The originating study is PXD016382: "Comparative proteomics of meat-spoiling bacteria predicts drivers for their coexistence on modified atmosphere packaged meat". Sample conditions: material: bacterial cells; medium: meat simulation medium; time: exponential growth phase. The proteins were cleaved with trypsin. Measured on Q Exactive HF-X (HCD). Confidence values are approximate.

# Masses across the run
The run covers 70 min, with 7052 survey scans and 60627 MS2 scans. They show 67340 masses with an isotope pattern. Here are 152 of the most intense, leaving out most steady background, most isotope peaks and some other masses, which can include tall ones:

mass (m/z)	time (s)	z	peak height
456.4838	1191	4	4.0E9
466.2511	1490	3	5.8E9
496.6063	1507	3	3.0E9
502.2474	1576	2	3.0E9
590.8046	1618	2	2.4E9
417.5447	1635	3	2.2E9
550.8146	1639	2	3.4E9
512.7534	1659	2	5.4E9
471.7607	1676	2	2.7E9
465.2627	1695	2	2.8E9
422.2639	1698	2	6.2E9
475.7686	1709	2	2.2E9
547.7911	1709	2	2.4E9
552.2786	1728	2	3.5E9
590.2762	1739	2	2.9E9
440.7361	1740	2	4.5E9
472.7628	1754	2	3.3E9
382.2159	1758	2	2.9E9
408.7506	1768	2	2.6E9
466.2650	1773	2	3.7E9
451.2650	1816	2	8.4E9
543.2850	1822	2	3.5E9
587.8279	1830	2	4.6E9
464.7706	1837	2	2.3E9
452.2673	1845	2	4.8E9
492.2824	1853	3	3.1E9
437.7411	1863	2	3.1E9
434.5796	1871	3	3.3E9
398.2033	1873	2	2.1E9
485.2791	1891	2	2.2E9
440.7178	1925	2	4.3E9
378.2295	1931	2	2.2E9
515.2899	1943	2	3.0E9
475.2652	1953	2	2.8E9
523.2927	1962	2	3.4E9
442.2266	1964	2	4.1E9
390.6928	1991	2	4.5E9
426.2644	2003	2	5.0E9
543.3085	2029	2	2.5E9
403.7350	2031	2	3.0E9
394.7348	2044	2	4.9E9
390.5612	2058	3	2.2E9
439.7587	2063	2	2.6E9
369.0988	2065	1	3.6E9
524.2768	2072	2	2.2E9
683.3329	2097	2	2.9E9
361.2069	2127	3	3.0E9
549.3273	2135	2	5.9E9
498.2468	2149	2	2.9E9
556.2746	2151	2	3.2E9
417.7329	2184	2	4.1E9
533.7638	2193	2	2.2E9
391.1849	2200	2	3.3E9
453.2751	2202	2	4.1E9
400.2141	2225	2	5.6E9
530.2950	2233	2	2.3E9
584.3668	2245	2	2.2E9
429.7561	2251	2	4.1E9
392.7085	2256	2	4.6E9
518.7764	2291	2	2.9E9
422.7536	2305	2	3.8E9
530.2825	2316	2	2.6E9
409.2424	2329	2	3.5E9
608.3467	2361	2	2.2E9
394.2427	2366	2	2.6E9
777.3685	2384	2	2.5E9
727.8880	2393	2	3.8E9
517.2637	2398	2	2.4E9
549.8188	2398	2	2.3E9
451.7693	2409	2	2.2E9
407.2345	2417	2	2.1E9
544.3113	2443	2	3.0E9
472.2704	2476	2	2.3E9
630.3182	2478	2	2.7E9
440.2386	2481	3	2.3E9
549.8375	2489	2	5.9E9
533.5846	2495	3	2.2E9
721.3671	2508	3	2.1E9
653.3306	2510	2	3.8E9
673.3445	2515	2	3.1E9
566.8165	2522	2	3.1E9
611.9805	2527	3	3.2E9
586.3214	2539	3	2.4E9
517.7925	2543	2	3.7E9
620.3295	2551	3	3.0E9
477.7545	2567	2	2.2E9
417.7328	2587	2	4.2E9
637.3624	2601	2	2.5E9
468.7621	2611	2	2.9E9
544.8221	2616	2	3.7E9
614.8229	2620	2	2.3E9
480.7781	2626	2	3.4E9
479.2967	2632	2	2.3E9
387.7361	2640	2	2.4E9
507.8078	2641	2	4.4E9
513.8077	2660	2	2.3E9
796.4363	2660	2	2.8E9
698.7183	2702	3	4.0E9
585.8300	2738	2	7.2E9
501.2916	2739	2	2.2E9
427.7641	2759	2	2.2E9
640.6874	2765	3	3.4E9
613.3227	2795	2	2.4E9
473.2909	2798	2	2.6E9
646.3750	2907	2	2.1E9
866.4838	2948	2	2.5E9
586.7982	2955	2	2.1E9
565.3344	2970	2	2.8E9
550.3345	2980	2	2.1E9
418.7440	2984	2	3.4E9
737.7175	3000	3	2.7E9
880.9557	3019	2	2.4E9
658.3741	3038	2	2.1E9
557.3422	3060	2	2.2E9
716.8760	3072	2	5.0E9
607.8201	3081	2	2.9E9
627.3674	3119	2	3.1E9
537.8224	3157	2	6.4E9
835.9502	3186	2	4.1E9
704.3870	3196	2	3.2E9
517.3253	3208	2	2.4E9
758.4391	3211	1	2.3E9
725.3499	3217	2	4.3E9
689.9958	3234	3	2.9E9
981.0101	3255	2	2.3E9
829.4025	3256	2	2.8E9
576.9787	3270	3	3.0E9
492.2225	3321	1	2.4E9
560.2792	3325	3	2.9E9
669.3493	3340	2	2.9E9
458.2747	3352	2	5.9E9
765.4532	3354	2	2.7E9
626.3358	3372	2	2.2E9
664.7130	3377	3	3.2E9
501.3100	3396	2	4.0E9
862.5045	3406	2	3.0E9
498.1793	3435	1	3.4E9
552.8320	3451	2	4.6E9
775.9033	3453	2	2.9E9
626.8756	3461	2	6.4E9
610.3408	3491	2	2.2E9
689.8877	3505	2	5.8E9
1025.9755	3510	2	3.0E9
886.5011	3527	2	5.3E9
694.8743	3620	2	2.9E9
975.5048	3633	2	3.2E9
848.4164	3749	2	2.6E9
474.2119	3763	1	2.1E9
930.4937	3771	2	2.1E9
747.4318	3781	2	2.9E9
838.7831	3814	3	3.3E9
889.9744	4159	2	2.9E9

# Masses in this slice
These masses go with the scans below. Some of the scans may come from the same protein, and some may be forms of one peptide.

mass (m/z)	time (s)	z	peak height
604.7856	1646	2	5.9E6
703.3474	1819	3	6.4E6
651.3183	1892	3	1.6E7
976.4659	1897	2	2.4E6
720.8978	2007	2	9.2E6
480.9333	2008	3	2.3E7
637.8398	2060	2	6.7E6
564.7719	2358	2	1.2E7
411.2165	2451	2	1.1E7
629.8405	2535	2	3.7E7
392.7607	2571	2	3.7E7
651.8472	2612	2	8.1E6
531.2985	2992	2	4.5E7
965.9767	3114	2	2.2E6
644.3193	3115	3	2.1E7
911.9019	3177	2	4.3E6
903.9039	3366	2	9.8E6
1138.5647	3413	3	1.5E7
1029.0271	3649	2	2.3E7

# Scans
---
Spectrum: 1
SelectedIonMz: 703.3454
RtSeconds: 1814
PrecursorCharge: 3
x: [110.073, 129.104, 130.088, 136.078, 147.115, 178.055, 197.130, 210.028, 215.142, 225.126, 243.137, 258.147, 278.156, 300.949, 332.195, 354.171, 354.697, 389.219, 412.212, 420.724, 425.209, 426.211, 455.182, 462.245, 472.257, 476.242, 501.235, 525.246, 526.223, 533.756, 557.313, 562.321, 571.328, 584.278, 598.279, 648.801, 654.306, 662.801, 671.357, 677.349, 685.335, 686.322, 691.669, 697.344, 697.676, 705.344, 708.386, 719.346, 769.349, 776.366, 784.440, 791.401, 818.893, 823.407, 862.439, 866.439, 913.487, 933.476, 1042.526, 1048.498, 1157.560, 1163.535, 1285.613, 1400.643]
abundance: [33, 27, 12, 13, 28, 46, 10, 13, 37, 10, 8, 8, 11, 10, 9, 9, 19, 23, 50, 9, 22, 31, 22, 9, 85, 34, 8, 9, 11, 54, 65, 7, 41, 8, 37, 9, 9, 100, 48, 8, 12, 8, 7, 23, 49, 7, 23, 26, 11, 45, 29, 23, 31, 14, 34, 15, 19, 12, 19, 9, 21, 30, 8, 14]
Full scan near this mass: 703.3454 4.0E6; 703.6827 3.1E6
What each peak is: [(110.073, "imm(H)"), (129.104, "y1-H2O"), (130.088, "y1-NH3"), (147.115, "y1"), (215.142, "EI-CO internal"), (225.126, "EI-H2O internal"), (243.137, "EI internal"), (258.147, "y2-NH3"), (332.195, "y3"), (354.697, "b6++"), (389.219, "y4"), (412.212, "b7++"), (472.257, "b4"), (476.242, "b8++"), (525.246, "b9-NH3++"), (533.756, "b9++"), (557.313, "y6"), (571.328, "b5"), (598.279, "b10++"), (662.801, "b11++"), (671.357, "y7"), (697.344, "precursor-H2O+++"), (697.676, "precursor-NH3+++"), (708.386, "b6"), (719.346, "b12++"), (769.349, "y14++"), (776.366, "b13++"), (784.440, "y8"), (818.893, "y15++"), (823.407, "b7"), (913.487, "y9"), (933.476, "b8-H2O"), (1042.526, "y10"), (1048.498, "b9-H2O"), (1157.560, "y11"), (1285.613, "y12"), (1400.643, "y13")]
Putative IDs:
* RLSDVHDQDEEINPAGGQK (99%)
Protein: ABC transporter ATP-binding protein (KII88_01760, A0AB35FXX0)

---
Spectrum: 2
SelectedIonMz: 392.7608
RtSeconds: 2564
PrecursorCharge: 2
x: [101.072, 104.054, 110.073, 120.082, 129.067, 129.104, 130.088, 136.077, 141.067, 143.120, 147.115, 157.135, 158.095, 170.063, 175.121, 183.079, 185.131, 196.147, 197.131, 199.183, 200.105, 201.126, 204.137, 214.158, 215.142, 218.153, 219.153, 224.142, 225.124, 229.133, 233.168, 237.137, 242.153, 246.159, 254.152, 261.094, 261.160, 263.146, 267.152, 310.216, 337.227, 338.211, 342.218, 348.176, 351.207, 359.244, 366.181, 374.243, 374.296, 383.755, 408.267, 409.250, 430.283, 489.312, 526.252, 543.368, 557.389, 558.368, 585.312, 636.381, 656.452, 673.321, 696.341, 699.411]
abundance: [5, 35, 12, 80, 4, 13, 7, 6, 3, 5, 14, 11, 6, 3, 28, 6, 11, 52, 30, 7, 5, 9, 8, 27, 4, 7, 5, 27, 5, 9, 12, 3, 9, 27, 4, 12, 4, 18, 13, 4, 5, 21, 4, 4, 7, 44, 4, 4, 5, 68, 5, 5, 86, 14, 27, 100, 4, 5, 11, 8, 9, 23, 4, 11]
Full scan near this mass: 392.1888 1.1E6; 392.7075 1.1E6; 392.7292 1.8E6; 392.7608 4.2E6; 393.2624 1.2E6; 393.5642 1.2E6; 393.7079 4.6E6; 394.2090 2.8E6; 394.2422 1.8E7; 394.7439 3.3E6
What each peak is: [(101.072, "a1"), (157.135, "LA-CO internal"), (158.095, "y1-NH3"), (175.121, "y1"), (185.131, "LA internal"), (214.158, "a2"), (224.142, "b2-H2O"), (225.124, "b2-NH3"), (229.133, "y2-NH3"), (242.153, "b2"), (246.159, "y2"), (337.227, "b3-H2O"), (338.211, "b3-NH3"), (342.218, "y3-NH3"), (359.244, "y3"), (383.755, "precursor-H2O++"), (408.267, "b4-H2O"), (409.250, "b4-NH3"), (430.283, "y4"), (543.368, "y5"), (656.452, "y6")]
Putative IDs:
* QLLAIAR (99%)
Protein: ABC transporter ATP-binding protein (KII88_01760, A0AB35FXX0)

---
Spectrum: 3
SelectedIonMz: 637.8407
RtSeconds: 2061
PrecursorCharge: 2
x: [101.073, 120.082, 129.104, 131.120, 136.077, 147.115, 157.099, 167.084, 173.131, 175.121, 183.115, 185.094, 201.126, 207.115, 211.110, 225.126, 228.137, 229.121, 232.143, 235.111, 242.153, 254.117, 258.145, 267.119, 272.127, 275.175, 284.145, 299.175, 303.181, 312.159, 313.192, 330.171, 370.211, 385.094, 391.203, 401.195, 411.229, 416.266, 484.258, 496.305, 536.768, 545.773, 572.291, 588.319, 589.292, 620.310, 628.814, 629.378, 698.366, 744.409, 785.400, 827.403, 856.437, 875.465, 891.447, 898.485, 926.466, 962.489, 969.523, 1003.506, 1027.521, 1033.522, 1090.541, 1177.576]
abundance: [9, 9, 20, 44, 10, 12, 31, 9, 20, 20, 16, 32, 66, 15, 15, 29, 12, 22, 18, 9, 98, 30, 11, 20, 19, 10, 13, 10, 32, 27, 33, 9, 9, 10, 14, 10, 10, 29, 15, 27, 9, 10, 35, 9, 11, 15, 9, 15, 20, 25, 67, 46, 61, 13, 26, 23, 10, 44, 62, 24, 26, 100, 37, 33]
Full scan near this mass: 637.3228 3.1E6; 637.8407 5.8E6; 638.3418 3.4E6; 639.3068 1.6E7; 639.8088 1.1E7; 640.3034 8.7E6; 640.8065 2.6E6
What each peak is: [(101.073, "imm(Q)"), (175.121, "y1"), (225.126, "b2-NH3"), (232.143, "y2"), (242.153, "b2"), (303.181, "y3"), (313.192, "b3"), (416.266, "y4"), (572.291, "y11-H2O++"), (629.378, "y6"), (744.409, "y7"), (891.447, "y8"), (898.485, "y9-CH4SO"), (962.489, "y9"), (969.523, "y10-CH4SO"), (1033.522, "y10")]
Putative IDs:
* IQAAM[Oxidation]DNVIAGR (99%)
Protein: ABC transporter ATP-binding protein (KII88_01760, A0AB35FXX0)

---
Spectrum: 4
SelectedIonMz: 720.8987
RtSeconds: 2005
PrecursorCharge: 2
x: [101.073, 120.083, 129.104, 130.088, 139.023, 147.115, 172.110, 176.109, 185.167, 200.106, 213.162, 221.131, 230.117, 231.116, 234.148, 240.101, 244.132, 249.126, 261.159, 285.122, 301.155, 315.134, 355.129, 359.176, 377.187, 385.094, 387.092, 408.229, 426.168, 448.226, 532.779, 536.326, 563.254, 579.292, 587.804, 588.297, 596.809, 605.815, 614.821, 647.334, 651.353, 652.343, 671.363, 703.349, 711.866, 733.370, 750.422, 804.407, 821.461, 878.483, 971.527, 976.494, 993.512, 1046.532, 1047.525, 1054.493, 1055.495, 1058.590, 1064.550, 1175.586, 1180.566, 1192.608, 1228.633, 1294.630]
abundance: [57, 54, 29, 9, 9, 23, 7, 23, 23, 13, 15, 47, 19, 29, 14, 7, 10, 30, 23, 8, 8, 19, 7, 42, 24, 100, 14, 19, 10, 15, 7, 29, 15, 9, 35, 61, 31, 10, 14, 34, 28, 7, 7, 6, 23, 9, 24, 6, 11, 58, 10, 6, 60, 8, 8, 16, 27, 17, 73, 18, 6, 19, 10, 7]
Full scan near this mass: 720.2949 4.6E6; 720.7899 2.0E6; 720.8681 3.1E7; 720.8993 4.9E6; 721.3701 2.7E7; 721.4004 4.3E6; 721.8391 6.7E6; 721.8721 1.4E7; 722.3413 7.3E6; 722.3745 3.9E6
What each peak is: [(101.073, "imm(Q)"), (129.104, "y1-H2O"), (130.088, "y1-NH3"), (147.115, "y1"), (185.167, "a2"), (213.162, "b2"), (234.148, "y2"), (605.815, "y11-H2O++"), (614.821, "y11++"), (671.363, "y12++"), (733.370, "b7-H2O"), (971.527, "y9"), (1228.633, "y11")]
Putative IDs:
* VIEQGSHETLLSK (90%)
Protein: ABC transporter ATP-binding protein (KII88_01760, A0AB35FXX0)
Looks chimeric with: FTQADGAVDKFNK (2+), giving b2 249.126, y2 261.159, b3 377.187, y3 408.229, b4 448.226, y4 536.326, b5 563.254, y5 651.353, y6 750.422, y7 821.461, y8 878.483, y9 993.512, y10 1064.550, y11 1192.608, b12 1294.630

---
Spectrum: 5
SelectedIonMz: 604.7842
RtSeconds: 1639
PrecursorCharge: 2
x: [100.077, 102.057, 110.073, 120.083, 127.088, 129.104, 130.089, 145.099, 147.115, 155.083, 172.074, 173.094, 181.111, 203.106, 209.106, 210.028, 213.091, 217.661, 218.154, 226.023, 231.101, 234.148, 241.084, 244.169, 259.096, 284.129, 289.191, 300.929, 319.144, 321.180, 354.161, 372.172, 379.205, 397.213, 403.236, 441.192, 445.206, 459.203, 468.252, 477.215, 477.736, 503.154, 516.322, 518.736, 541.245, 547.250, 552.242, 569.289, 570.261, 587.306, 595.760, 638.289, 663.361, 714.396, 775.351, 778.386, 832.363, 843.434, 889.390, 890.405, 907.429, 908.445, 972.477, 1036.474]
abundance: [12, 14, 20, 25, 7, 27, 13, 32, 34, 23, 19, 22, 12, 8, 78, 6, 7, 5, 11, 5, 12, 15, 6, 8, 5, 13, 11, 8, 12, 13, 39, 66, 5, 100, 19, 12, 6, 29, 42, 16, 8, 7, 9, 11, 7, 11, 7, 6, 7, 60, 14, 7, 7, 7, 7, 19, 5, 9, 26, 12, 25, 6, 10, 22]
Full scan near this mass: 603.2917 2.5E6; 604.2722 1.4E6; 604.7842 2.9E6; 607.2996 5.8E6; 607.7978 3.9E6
What each peak is: [(102.057, "imm(E)"), (129.104, "y1-H2O"), (130.089, "y1-NH3"), (145.099, "a2"), (147.115, "y1"), (155.083, "b2-H2O"), (173.094, "b2"), (218.154, "y2"), (284.129, "b3-H2O"), (289.191, "y3"), (403.236, "y4"), (516.322, "y5"), (518.736, "y9++"), (663.361, "y6"), (778.386, "y7"), (843.434, "y8-CH4SO"), (890.405, "y8-NH3"), (907.429, "y8"), (972.477, "y9-CH4SO"), (1036.474, "y9")]
Putative IDs:
* ATEEDM[Oxidation]INAAK (99%)
Protein: ABC transporter ATP-binding protein (KII88_01760, A0AB35FXX0)
Looks chimeric with: NGFGGHAMDSSK (2+), giving b2 172.074, y2 234.148, b3 319.144, y3 321.180, y6 638.289, y7 775.351, y9 889.390

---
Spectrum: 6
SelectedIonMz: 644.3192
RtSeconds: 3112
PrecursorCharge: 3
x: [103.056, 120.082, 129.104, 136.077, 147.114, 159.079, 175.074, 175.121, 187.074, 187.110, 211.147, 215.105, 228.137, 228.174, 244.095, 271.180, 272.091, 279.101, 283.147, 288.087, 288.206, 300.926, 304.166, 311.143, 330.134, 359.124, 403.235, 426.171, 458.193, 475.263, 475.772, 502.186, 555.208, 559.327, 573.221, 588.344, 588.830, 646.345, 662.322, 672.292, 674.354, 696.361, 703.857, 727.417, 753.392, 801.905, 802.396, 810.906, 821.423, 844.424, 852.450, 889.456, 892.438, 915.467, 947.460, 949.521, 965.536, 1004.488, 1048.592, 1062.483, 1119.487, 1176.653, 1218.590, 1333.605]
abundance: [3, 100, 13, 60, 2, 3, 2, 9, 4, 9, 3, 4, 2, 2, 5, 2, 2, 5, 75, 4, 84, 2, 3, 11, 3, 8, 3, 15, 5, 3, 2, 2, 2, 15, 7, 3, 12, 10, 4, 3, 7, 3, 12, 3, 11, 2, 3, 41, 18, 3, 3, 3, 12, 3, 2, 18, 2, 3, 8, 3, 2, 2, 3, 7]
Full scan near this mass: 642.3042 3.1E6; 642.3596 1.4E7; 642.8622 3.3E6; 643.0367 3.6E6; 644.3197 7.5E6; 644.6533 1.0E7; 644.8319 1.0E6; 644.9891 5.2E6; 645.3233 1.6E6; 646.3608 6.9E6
What each peak is: [(120.082, "imm(F)"), (136.077, "imm(Y)"), (175.121, "y1"), (187.110, "DV-CO internal"), (215.105, "DV internal"), (228.137, "GAV internal"), (228.174, "VK internal"), (244.095, "DGA internal"), (271.180, "y2-NH3"), (279.101, "YD internal"), (283.147, "a2"), (288.087, "DDG internal"), (288.206, "y2"), (311.143, "b2"), (330.134, "DVD internal"), (359.124, "DDGA internal"), (403.235, "y3"), (426.171, "b3"), (475.263, "y8++"), (559.327, "y5"), (588.830, "y11++"), (646.345, "y12++"), (674.354, "y6"), (703.857, "y13++"), (753.392, "y14++"), (801.905, "y15-H2O++"), (802.396, "y15-NH3++"), (810.906, "y15++"), (821.423, "y7"), (892.438, "y16++"), (949.521, "y8"), (1048.592, "y9"), (1176.653, "y11")]
Putative IDs:
* FYDVDDGAVKFDGVDIR (99%)
Protein: ABC transporter ATP-binding protein (KII88_01760, A0AB35FXX0)

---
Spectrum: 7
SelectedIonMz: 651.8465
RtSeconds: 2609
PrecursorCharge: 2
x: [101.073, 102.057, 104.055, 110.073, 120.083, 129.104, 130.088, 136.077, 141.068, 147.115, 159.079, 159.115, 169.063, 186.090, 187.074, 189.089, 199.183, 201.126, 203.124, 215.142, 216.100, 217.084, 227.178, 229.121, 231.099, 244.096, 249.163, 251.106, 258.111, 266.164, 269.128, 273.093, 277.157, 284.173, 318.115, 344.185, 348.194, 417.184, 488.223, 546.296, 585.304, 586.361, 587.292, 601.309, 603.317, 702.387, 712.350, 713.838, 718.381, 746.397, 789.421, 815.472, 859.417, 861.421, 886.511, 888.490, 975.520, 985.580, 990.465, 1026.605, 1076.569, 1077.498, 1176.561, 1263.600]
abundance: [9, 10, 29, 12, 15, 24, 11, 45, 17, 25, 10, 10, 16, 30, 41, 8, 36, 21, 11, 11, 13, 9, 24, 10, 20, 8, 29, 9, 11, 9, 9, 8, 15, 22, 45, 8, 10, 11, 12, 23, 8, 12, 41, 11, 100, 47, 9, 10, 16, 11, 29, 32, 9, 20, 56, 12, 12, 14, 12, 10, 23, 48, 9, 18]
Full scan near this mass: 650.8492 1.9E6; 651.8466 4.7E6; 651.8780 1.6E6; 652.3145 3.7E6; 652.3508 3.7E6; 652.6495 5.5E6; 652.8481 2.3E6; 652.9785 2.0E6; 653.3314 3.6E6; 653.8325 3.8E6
What each peak is: [(102.057, "imm(E)"), (104.055, "imm(M)"), (129.104, "y1-H2O"), (130.088, "y1-NH3"), (147.115, "y1"), (159.079, "a2"), (169.063, "b2-H2O"), (187.074, "b2"), (318.115, "b3"), (348.194, "y4"), (417.184, "b4"), (488.223, "b5"), (546.296, "y6"), (585.304, "y7-H2O"), (601.309, "b6"), (603.317, "y7"), (702.387, "y8"), (815.472, "y9"), (886.511, "y10"), (985.580, "y11")]
Putative IDs:
* GEMVALVGPTGSGK (99%)
Protein: ABC transporter ATP-binding protein (KII88_01760, A0AB35FXX0)
Looks chimeric with: ANTEIYSVSEDSEFVHK (3+), giving b2 186.090, y2 284.173, y6 746.397, y7 861.421, y8 990.465, y9 1077.498, y10 1176.561, y11 1263.600

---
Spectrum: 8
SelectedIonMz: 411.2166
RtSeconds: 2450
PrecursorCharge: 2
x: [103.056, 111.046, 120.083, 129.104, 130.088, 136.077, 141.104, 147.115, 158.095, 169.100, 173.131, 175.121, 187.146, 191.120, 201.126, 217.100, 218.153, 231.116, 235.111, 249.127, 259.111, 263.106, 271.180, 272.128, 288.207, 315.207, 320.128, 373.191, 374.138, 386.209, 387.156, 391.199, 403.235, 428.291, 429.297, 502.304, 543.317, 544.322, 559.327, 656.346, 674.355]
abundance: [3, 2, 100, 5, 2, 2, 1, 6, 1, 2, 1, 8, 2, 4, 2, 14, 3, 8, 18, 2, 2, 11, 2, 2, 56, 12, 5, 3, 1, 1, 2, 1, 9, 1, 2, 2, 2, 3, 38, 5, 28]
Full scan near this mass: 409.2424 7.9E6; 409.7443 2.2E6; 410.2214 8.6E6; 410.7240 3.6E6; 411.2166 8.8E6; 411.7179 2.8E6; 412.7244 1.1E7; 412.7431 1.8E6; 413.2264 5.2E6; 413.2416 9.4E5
Relative to scan 6, this peptide measures about 1109.52 Da lighter. The peaks in common include scan 6's y1, y2, y3, y5 and y6.
What each peak is: [(120.083, "imm(F)"), (158.095, "y1-NH3"), (175.121, "y1"), (235.111, "a2"), (263.106, "b2"), (271.180, "y2-NH3"), (272.128, "DGV internal"), (288.207, "y2"), (320.128, "b3"), (386.209, "y3-NH3"), (387.156, "DGVD internal"), (403.235, "y3"), (502.304, "y4"), (559.327, "y5"), (656.346, "y6-H2O"), (674.355, "y6")]
Putative IDs:
* FDGVDIR (99%)
Protein: ABC transporter ATP-binding protein (KII88_01760, A0AB35FXX0)

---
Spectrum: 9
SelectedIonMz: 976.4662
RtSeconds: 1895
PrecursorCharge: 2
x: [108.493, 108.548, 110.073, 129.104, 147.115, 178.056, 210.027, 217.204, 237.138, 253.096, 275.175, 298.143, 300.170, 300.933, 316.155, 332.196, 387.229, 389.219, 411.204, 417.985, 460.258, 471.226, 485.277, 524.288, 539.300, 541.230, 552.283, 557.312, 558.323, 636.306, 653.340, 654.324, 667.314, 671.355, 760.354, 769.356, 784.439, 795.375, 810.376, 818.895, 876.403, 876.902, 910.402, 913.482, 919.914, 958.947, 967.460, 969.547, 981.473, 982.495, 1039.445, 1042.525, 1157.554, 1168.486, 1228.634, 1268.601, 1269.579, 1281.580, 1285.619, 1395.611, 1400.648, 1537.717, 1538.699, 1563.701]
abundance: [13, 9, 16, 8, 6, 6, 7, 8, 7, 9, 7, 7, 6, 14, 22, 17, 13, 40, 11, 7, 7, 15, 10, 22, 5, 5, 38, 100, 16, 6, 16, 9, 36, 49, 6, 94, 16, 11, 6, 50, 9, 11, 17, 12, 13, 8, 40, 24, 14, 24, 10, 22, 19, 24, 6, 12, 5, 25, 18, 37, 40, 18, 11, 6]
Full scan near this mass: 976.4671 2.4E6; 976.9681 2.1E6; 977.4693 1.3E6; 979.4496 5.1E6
Against scan 1, this peptide measures about 156.10 Da lighter. Recurring here: that scan's y8, y9, y10, y11, y12, y13, y14++ and y15++. Shifted by that mass: scan 1's b4 to 316.155 (b3 here), b6 to 552.283 (b5 here), b7 to 667.314 (b6 here).
What each peak is: [(110.073, "imm(H)"), (129.104, "y1-H2O"), (147.115, "y1"), (237.138, "VH internal"), (253.096, "HD internal"), (275.175, "y2"), (298.143, "b3-H2O"), (316.155, "b3"), (332.196, "y3"), (389.219, "y4"), (411.204, "PAGGQ internal"), (460.258, "y5"), (524.288, "a5"), (552.283, "b5"), (557.312, "y6"), (654.324, "y7-NH3"), (667.314, "b6"), (671.355, "y7"), (760.354, "y14-H2O++"), (769.356, "y14++"), (784.439, "y8"), (795.375, "b7"), (810.376, "y15-NH3++"), (818.895, "y15++"), (876.403, "y16++"), (876.902, "y16++ 13C"), (910.402, "b8"), (913.482, "y9"), (919.914, "y17++"), (967.460, "precursor-H2O++"), (1039.445, "b9"), (1042.525, "y10"), (1157.554, "y11"), (1168.486, "b10"), (1268.601, "y12-NH3"), (1281.580, "b11"), (1285.619, "y12"), (1395.611, "b12"), (1400.648, "y13"), (1537.717, "y14"), (1563.701, "b14")]
Putative IDs:
* LSDVHDQDEEINPAGGQK (99%)
Protein: ABC transporter ATP-binding protein (KII88_01760, A0AB35FXX0)

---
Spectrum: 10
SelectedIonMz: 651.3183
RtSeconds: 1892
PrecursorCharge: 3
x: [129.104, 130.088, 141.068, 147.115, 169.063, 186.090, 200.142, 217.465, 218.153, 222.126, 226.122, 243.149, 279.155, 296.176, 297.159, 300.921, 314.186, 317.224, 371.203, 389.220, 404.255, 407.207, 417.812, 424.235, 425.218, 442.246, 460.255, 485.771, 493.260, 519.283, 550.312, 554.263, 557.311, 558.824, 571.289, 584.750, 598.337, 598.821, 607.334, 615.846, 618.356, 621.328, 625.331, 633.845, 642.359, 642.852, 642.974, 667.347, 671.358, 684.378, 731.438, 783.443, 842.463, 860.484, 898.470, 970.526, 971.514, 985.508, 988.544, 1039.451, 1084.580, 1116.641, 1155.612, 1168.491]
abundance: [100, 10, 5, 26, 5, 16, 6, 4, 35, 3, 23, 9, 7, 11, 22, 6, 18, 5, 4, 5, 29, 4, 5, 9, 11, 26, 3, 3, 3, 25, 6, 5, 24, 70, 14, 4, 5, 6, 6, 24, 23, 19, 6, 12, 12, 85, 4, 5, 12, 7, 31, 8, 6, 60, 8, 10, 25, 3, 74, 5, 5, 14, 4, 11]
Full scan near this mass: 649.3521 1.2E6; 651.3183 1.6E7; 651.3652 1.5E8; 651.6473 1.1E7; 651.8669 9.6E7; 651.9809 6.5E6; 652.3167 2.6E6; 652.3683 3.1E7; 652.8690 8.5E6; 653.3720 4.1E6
The same neutral mass as scan 9, in a different charge state and at about the same time. Shared peaks include that scan's b9, b10, y1, y4, y5, y6 and y7.
What each peak is: [(129.104, "y1-H2O"), (130.088, "y1-NH3"), (147.115, "y1"), (389.220, "y4"), (460.255, "y5"), (557.311, "y6"), (584.750, "b10++"), (671.358, "y7"), (1039.451, "b9"), (1168.491, "b10")]
Putative IDs:
* LSDVHDQDEEINPAGGQK (90%)
Protein: ABC transporter ATP-binding protein (KII88_01760, A0AB35FXX0)
Looks chimeric with: ANKQELVDSVAK (2+), giving b2 186.090, y2 218.153, b3 314.186, y3 317.224, y4 404.255, b4 442.246, y5 519.283, b5 571.289, y6 618.356, b6 684.378, y7 731.438, b7 783.443, y8 860.484, b8 898.470, b9 985.508, y9 988.544, b10 1084.580, y10 1116.641, b11 1155.612

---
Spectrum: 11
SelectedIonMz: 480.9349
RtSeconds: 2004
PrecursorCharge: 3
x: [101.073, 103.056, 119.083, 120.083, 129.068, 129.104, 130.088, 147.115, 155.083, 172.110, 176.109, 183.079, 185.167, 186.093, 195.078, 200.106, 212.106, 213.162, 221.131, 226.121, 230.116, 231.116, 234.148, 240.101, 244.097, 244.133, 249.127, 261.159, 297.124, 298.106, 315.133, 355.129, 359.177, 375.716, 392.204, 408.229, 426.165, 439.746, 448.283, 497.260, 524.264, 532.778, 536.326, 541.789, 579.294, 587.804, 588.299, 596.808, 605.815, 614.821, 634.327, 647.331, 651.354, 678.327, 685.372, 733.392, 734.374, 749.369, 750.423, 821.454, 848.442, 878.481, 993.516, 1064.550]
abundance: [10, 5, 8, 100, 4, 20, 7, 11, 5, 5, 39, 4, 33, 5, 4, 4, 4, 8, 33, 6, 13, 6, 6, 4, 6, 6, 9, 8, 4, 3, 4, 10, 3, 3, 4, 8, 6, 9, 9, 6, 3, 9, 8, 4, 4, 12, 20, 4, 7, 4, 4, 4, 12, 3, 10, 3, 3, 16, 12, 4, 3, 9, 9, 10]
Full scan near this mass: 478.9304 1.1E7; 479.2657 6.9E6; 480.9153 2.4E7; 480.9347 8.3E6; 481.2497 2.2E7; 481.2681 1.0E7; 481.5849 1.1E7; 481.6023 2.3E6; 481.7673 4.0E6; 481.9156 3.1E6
The same neutral mass as scan 4, at another charge and at about the same time. Recurring here: scan 4's b2, y1, y2 and y11++.
What each peak is: [(130.088, "y1-NH3"), (147.115, "y1"), (185.167, "a2"), (213.162, "b2"), (234.148, "y2"), (605.815, "y11-H2O++"), (614.821, "y11++")]
Putative IDs:
* VIEQGSHETLLSK (90%)
Protein: ABC transporter ATP-binding protein (KII88_01760, A0AB35FXX0)

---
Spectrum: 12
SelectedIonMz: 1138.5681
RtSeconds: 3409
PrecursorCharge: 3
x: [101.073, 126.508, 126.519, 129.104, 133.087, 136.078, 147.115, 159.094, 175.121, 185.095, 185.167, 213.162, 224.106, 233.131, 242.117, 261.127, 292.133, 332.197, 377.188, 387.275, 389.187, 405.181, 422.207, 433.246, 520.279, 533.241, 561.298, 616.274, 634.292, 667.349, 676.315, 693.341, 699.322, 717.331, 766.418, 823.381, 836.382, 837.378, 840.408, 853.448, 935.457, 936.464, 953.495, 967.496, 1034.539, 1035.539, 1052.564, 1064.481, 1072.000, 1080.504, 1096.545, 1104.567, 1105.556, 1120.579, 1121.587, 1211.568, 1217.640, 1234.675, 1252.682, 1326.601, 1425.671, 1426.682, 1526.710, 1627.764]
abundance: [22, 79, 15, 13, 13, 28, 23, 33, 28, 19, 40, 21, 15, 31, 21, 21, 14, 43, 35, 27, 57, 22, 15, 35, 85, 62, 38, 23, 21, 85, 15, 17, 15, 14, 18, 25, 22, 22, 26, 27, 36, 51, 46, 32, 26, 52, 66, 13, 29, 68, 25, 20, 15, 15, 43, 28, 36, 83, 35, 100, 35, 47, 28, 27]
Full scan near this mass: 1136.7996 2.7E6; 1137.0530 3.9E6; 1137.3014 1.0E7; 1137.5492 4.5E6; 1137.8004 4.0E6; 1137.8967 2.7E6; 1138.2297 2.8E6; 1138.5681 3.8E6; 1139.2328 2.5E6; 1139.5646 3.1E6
What each peak is: [(101.073, "a1"), (129.104, "y1-H2O"), (136.078, "imm(Y)"), (147.115, "y1"), (185.095, "PS internal"), (185.167, "IV-CO internal"), (213.162, "IV internal"), (224.106, "PSG-H2O internal"), (242.117, "PSG internal"), (292.133, "YQ internal"), (332.197, "y3"), (405.181, "PSGY internal"), (433.246, "y4"), (520.279, "y5"), (533.241, "PSGYQ internal"), (561.298, "b10-H2O++"), (634.292, "PSGYQT internal"), (667.349, "y6"), (676.315, "b6-NH3"), (693.341, "b6"), (766.418, "y7"), (823.381, "b7-NH3"), (840.408, "b7"), (853.448, "y8"), (936.464, "b8-NH3"), (953.495, "b8"), (967.496, "y9"), (1035.539, "b9-NH3"), (1052.564, "b9"), (1080.504, "y20++"), (1096.545, "y10"), (1121.587, "b10-H2O"), (1211.568, "y11"), (1234.675, "b11-H2O"), (1252.682, "b11"), (1326.601, "y12"), (1425.671, "y13"), (1426.682, "y13 13C"), (1526.710, "y14"), (1627.764, "y15")]
Putative IDs:
* QANIHEFIVSLPSGYQTTVDDENSVFSTGQK isolated at M+2 (99%)
Protein: ABC transporter ATP-binding protein (KII88_01760, A0AB35FXX0)

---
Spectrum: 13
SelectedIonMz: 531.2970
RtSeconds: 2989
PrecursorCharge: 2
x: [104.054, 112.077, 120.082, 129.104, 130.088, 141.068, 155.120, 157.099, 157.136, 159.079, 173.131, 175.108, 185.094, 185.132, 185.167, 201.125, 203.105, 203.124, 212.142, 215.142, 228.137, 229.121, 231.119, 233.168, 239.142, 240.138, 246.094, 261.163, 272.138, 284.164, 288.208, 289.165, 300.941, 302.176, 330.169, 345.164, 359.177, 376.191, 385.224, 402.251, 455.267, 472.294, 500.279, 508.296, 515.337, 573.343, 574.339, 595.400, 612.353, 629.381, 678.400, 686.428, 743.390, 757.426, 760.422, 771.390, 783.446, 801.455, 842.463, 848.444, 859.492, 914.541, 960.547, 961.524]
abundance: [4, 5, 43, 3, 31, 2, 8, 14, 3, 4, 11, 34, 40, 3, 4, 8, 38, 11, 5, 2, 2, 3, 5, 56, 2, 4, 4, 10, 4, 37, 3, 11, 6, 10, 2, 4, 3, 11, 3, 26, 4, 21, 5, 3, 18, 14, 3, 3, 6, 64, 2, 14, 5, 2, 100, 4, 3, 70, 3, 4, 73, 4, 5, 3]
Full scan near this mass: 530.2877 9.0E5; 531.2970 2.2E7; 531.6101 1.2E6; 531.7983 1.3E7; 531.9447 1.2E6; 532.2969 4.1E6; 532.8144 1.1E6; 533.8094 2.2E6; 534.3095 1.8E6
What each peak is: [(104.054, "imm(M)"), (173.131, "TV-CO internal"), (175.108, "a2"), (185.094, "b2-H2O"), (201.125, "TV internal"), (203.105, "b2"), (203.124, "VM-CO internal"), (228.137, "NL internal"), (231.119, "VM internal"), (246.094, "MN internal"), (272.138, "y2-NH3"), (284.164, "b3-H2O"), (289.165, "y2"), (302.176, "b3"), (345.164, "VMN internal"), (359.177, "MNL internal"), (385.224, "y3-NH3"), (402.251, "y3"), (455.267, "NLLN internal"), (515.337, "y4"), (612.353, "y5-NH3"), (629.381, "y5"), (743.390, "y6-NH3"), (760.422, "y6"), (842.463, "y7-NH3"), (859.492, "y7"), (960.547, "y8")]
Putative IDs:
* TTVMNLLNR (99%)
Protein: ABC transporter ATP-binding protein (KII88_01760, A0AB35FXX0)
Looks chimeric with: FIDLTPTVR (2+), giving b2 261.163, b3 376.191, y4 472.294, y5 573.343, y6 686.428, y7 801.455, y8 914.541

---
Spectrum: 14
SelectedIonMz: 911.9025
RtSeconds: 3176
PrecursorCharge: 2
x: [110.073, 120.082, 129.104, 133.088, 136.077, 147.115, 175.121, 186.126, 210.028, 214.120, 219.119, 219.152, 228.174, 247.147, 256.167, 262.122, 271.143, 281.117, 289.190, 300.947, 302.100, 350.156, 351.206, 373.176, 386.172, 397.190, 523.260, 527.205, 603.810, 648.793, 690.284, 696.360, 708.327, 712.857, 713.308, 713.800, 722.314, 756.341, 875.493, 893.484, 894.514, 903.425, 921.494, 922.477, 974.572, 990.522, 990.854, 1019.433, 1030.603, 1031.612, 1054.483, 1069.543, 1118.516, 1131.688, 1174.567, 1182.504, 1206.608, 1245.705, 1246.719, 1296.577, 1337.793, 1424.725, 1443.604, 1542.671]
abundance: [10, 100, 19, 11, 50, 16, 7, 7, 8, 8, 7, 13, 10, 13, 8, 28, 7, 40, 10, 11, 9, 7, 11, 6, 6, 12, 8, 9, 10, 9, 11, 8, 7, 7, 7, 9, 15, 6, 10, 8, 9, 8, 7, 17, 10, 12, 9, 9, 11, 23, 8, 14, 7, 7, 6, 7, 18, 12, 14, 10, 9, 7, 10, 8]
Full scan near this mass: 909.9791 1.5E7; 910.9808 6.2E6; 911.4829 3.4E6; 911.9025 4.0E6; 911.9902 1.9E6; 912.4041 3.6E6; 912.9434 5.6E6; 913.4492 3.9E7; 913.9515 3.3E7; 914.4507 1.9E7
What each peak is: [(110.073, "imm(H)"), (120.082, "imm(F)"), (136.077, "imm(Y)"), (262.122, "b3"), (281.117, "y2"), (527.205, "HNQM[Oxidation] internal"), (648.793, "b11++"), (713.308, "b12-H2O++"), (713.800, "b12-NH3++"), (722.314, "b12++"), (1054.483, "b9"), (1296.577, "b11"), (1443.604, "b12"), (1542.671, "b13")]
Putative IDs:
* GGFYSELYHNQM[Oxidation]VFD (90%)
Protein: ABC transporter ATP-binding protein (KII88_01760, A0AB35FXX0)

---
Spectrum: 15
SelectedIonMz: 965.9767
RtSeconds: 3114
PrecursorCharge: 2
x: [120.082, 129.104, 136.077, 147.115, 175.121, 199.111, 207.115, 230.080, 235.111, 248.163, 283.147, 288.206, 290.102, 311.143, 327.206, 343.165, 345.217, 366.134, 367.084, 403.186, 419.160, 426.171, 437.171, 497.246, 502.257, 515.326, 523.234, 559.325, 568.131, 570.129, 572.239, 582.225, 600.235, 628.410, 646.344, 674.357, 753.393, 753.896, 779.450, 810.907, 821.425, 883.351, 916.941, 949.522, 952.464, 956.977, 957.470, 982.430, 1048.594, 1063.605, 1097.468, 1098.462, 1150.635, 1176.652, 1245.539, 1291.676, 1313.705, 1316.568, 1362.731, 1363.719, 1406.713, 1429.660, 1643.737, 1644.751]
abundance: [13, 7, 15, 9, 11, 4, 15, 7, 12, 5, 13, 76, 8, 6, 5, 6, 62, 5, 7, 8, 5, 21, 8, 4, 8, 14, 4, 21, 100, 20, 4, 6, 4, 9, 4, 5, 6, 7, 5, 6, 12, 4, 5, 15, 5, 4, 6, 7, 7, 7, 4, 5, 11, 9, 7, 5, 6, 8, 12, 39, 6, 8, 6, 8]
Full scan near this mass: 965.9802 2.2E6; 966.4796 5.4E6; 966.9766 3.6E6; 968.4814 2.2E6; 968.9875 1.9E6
The same neutral mass as scan 6, at another charge and at about the same time. The peaks in common include that scan's y6, y7, y8, y9, y11, y12++, y14++ and y15++.
What each peak is: [(120.082, "imm(F)"), (136.077, "imm(Y)"), (175.121, "y1"), (283.147, "a2"), (288.206, "y2"), (311.143, "b2"), (343.165, "DGAV internal"), (426.171, "b3"), (559.325, "y5"), (646.344, "y12++"), (674.357, "y6"), (753.393, "y14++"), (753.896, "y14++ 13C"), (810.907, "y15++"), (821.425, "y7"), (883.351, "b8"), (949.522, "y8"), (956.977, "precursor-H2O++"), (957.470, "precursor-NH3++"), (982.430, "b9"), (1048.594, "y9"), (1176.652, "y11"), (1291.676, "y12"), (1406.713, "y13"), (1643.737, "b15"), (1644.751, "b15 13C")]
Putative IDs:
* FYDVDDGAVKFDGVDIR (99%)
Protein: ABC transporter ATP-binding protein (KII88_01760, A0AB35FXX0)

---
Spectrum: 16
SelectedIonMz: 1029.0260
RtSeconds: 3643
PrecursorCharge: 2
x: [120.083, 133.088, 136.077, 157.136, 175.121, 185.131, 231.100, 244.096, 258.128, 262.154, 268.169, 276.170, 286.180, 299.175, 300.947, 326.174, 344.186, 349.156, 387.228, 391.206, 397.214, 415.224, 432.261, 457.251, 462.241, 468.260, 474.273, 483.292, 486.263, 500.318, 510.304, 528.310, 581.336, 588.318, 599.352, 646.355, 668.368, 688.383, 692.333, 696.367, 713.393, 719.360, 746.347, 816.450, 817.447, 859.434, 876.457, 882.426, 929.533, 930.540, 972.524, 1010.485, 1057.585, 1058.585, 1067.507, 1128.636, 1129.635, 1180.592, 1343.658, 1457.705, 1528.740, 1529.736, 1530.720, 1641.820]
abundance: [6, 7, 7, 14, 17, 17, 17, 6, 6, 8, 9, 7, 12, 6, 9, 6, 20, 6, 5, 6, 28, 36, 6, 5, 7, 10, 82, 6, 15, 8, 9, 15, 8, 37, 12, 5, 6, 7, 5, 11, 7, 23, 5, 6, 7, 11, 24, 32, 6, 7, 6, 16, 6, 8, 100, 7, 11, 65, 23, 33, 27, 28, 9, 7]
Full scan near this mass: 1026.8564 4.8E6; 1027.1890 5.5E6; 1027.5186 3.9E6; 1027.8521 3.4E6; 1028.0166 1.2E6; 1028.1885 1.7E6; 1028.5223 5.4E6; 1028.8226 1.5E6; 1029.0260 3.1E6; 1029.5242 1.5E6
What each peak is: [(136.077, "imm(Y)"), (157.136, "a2"), (175.121, "y1"), (185.131, "b2"), (231.100, "TE internal"), (268.169, "b3-H2O"), (276.170, "y2"), (286.180, "b3"), (299.175, "LAN internal"), (326.174, "ITE-H2O internal"), (344.186, "ITE internal"), (349.156, "ANY internal"), (387.228, "a4"), (391.206, "NYL internal"), (397.214, "b4-H2O"), (415.224, "b4"), (457.251, "y4-NH3"), (462.241, "LANY internal"), (474.273, "y4"), (500.318, "a5"), (510.304, "b5-H2O"), (528.310, "b5"), (581.336, "b6-H2O"), (588.318, "y5"), (599.352, "b6"), (696.367, "b7-NH3"), (713.393, "b7"), (719.360, "y6"), (859.434, "b8-NH3"), (876.457, "b8"), (882.426, "y7"), (972.524, "b9-NH3"), (1010.485, "y8"), (1067.507, "y9"), (1180.592, "y10"), (1343.658, "y11"), (1457.705, "y12"), (1528.740, "y13"), (1529.736, "y13 13C"), (1641.820, "y14")]
Putative IDs:
* AITELANYLGQYMNPTTR isolated at M+1 (99%)
Protein: ABC transporter ATP-binding protein (KII88_01760, A0AB35FXX0)

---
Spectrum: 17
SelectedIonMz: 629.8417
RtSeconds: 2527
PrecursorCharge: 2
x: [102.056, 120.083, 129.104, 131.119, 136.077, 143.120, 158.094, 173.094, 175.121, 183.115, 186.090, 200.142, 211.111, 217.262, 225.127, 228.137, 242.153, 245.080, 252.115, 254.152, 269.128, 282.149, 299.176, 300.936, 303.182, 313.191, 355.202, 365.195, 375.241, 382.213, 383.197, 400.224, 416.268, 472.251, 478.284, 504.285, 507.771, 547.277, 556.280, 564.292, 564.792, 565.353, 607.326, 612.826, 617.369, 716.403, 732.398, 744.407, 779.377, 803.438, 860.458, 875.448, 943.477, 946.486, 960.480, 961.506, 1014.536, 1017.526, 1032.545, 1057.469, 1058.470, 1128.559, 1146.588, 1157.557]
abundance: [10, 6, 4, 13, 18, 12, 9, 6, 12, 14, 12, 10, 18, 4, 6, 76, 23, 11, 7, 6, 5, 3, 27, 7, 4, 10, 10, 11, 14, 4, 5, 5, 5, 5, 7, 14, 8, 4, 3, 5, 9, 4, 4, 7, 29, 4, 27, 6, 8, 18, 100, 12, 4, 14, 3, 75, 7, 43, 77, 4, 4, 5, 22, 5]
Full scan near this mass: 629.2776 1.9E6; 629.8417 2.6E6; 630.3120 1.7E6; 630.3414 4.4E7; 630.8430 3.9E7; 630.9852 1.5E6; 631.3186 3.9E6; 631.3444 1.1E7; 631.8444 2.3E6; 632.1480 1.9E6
Relative to scan 3, this peptide measures about 16.00 Da lighter. Recurring here: scan 3's b2, b3, y1, y3, y4 and y7. Shifted by that mass: that scan's y8 to 875.448, y9 to 946.486, y10 to 1017.526.
What each peak is: [(158.094, "y1-NH3"), (175.121, "y1"), (225.127, "b2-NH3"), (242.153, "b2"), (303.182, "y3"), (313.191, "b3"), (416.268, "y4"), (564.292, "y11-H2O++"), (744.407, "y7"), (875.448, "y8"), (946.486, "y9"), (1017.526, "y10"), (1128.559, "y11-NH3")]
Putative IDs:
* IQAAMDNVIAGR (99%)
Protein: ABC transporter ATP-binding protein (KII88_01760, A0AB35FXX0)

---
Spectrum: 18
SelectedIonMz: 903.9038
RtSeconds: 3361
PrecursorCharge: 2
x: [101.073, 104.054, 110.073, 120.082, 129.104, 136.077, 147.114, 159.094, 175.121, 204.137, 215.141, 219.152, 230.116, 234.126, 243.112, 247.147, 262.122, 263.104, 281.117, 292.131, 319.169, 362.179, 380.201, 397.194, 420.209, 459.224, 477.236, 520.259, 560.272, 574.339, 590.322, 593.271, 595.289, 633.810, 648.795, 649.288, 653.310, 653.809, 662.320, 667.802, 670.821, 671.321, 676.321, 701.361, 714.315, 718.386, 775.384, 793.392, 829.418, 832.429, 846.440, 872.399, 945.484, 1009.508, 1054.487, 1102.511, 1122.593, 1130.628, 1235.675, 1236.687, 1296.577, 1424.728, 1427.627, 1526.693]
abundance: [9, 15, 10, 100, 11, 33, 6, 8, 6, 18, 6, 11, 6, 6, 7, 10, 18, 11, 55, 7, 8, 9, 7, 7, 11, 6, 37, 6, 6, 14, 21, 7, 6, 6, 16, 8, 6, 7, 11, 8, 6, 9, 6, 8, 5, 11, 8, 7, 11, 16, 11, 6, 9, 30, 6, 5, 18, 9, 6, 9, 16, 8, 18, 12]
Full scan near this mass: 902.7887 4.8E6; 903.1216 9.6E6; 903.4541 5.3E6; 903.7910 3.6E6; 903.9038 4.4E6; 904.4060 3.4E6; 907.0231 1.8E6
Compared with scan 14, the neutral mass is about 16.00 Da lighter. The peaks in common include scan 14's b3, b11, b11++ and y2. Moved by the same mass, divided by the ion's charge: that scan's b12 to 1427.627, b12++ to 714.315, b13 to 1526.693.
What each peak is: [(101.073, "imm(Q)"), (104.054, "imm(M)"), (110.073, "imm(H)"), (120.082, "imm(F)"), (136.077, "imm(Y)"), (234.126, "a3"), (262.122, "b3"), (263.104, "y2-H2O"), (281.117, "y2"), (362.179, "y3-H2O"), (648.795, "b11++"), (714.315, "b12++"), (1296.577, "b11"), (1427.627, "b12"), (1526.693, "b13")]
Putative IDs:
* GGFYSELYHNQMVFD (90%)
Protein: ABC transporter ATP-binding protein (KII88_01760, A0AB35FXX0)
Looks chimeric with: EIHSAGPTTQNFGMLLYQQIGTDGK (3+), giving y1 147.114, y2 204.137, y5 477.236, y6 590.322, b6 595.289, y7 718.386, b8 793.392, y8 846.440, y9 1009.508, y10 1122.593, y11 1235.675

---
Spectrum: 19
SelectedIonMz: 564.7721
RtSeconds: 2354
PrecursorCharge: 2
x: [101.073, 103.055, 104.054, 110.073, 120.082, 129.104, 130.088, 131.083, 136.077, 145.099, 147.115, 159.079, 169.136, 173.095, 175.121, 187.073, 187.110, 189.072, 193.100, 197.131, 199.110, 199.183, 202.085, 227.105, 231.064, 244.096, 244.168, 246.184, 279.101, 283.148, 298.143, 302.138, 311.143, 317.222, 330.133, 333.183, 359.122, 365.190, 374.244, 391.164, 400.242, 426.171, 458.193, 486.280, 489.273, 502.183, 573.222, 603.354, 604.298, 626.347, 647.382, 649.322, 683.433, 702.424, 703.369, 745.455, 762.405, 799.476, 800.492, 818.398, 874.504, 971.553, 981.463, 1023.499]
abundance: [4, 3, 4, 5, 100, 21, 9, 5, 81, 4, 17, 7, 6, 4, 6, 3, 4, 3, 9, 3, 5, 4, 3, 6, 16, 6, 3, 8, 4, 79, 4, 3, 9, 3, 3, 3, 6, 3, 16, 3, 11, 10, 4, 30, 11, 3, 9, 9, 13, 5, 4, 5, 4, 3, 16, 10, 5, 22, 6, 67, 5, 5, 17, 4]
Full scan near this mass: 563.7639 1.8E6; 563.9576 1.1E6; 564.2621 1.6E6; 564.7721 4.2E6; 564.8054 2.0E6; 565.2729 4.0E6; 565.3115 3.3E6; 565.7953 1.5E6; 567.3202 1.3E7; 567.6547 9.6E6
Compared with scan 6, this peptide measures about 802.41 Da lighter. Recurring here: that scan's b2 and b3. Moved by the same mass: scan 6's y8 to 147.115 (y1 here), y9 to 246.184 (y2 here), y11 to 374.244 (y4 here).
What each peak is: [(120.082, "imm(F)"), (129.104, "y1-H2O"), (130.088, "y1-NH3"), (136.077, "imm(Y)"), (147.115, "y1"), (231.064, "DD internal"), (244.096, "DGA internal"), (246.184, "y2"), (279.101, "YD internal"), (283.148, "a2"), (311.143, "b2"), (317.222, "y3"), (330.133, "DVD internal"), (359.122, "DDGA internal"), (374.244, "y4"), (426.171, "b3"), (489.273, "y5"), (604.298, "y6"), (703.369, "y7"), (818.398, "y8"), (981.463, "y9")]
Putative IDs:
* FYDVDDGAVK (99%)
Protein: ABC transporter ATP-binding protein (KII88_01760, A0AB35FXX0)

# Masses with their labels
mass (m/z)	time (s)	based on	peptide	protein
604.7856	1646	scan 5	ATEEDM[Oxidation]INAAK	ABC transporter ATP-binding protein (A0AB35FXX0)
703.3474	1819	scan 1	RLSDVHDQDEEINPAGGQK	ABC transporter ATP-binding protein (A0AB35FXX0)
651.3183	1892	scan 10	LSDVHDQDEEINPAGGQK	ABC transporter ATP-binding protein (A0AB35FXX0)
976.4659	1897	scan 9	LSDVHDQDEEINPAGGQK	ABC transporter ATP-binding protein (A0AB35FXX0)
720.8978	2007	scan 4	VIEQGSHETLLSK	ABC transporter ATP-binding protein (A0AB35FXX0)
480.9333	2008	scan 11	VIEQGSHETLLSK	ABC transporter ATP-binding protein (A0AB35FXX0)
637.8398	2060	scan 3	IQAAM[Oxidation]DNVIAGR	ABC transporter ATP-binding protein (A0AB35FXX0)
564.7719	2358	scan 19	FYDVDDGAVK	ABC transporter ATP-binding protein (A0AB35FXX0)
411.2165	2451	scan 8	FDGVDIR	ABC transporter ATP-binding protein (A0AB35FXX0)
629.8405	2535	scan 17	IQAAMDNVIAGR	ABC transporter ATP-binding protein (A0AB35FXX0)
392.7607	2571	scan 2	QLLAIAR	ABC transporter ATP-binding protein (A0AB35FXX0)
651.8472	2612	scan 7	GEMVALVGPTGSGK	ABC transporter ATP-binding protein (A0AB35FXX0)
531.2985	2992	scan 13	TTVMNLLNR	ABC transporter ATP-binding protein (A0AB35FXX0)
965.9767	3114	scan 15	FYDVDDGAVKFDGVDIR	ABC transporter ATP-binding protein (A0AB35FXX0)
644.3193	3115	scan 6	FYDVDDGAVKFDGVDIR	ABC transporter ATP-binding protein (A0AB35FXX0)
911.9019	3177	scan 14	GGFYSELYHNQM[Oxidation]VFD	ABC transporter ATP-binding protein (A0AB35FXX0)
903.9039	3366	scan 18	GGFYSELYHNQMVFD	ABC transporter ATP-binding protein (A0AB35FXX0)
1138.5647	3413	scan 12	QANIHEFIVSLPSGYQTTVDDENSVFSTGQK isolated at M+2	ABC transporter ATP-binding protein (A0AB35FXX0)
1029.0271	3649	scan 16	AITELANYLGQYMNPTTR isolated at M+1	ABC transporter ATP-binding protein (A0AB35FXX0)

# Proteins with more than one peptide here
- Scans 1, 2, 3, 4, 5, 6, 7, 8, 9, 10, 11, 12, 13, 14, 15, 16, 17, 18 and 19: 14 peptides of ABC transporter ATP-binding protein (KII88_01760, A0AB35FXX0). These scans cover residues 46-63, 328-346, 380-419, 455-503, 529-540 and 566-593 of its 593 residues.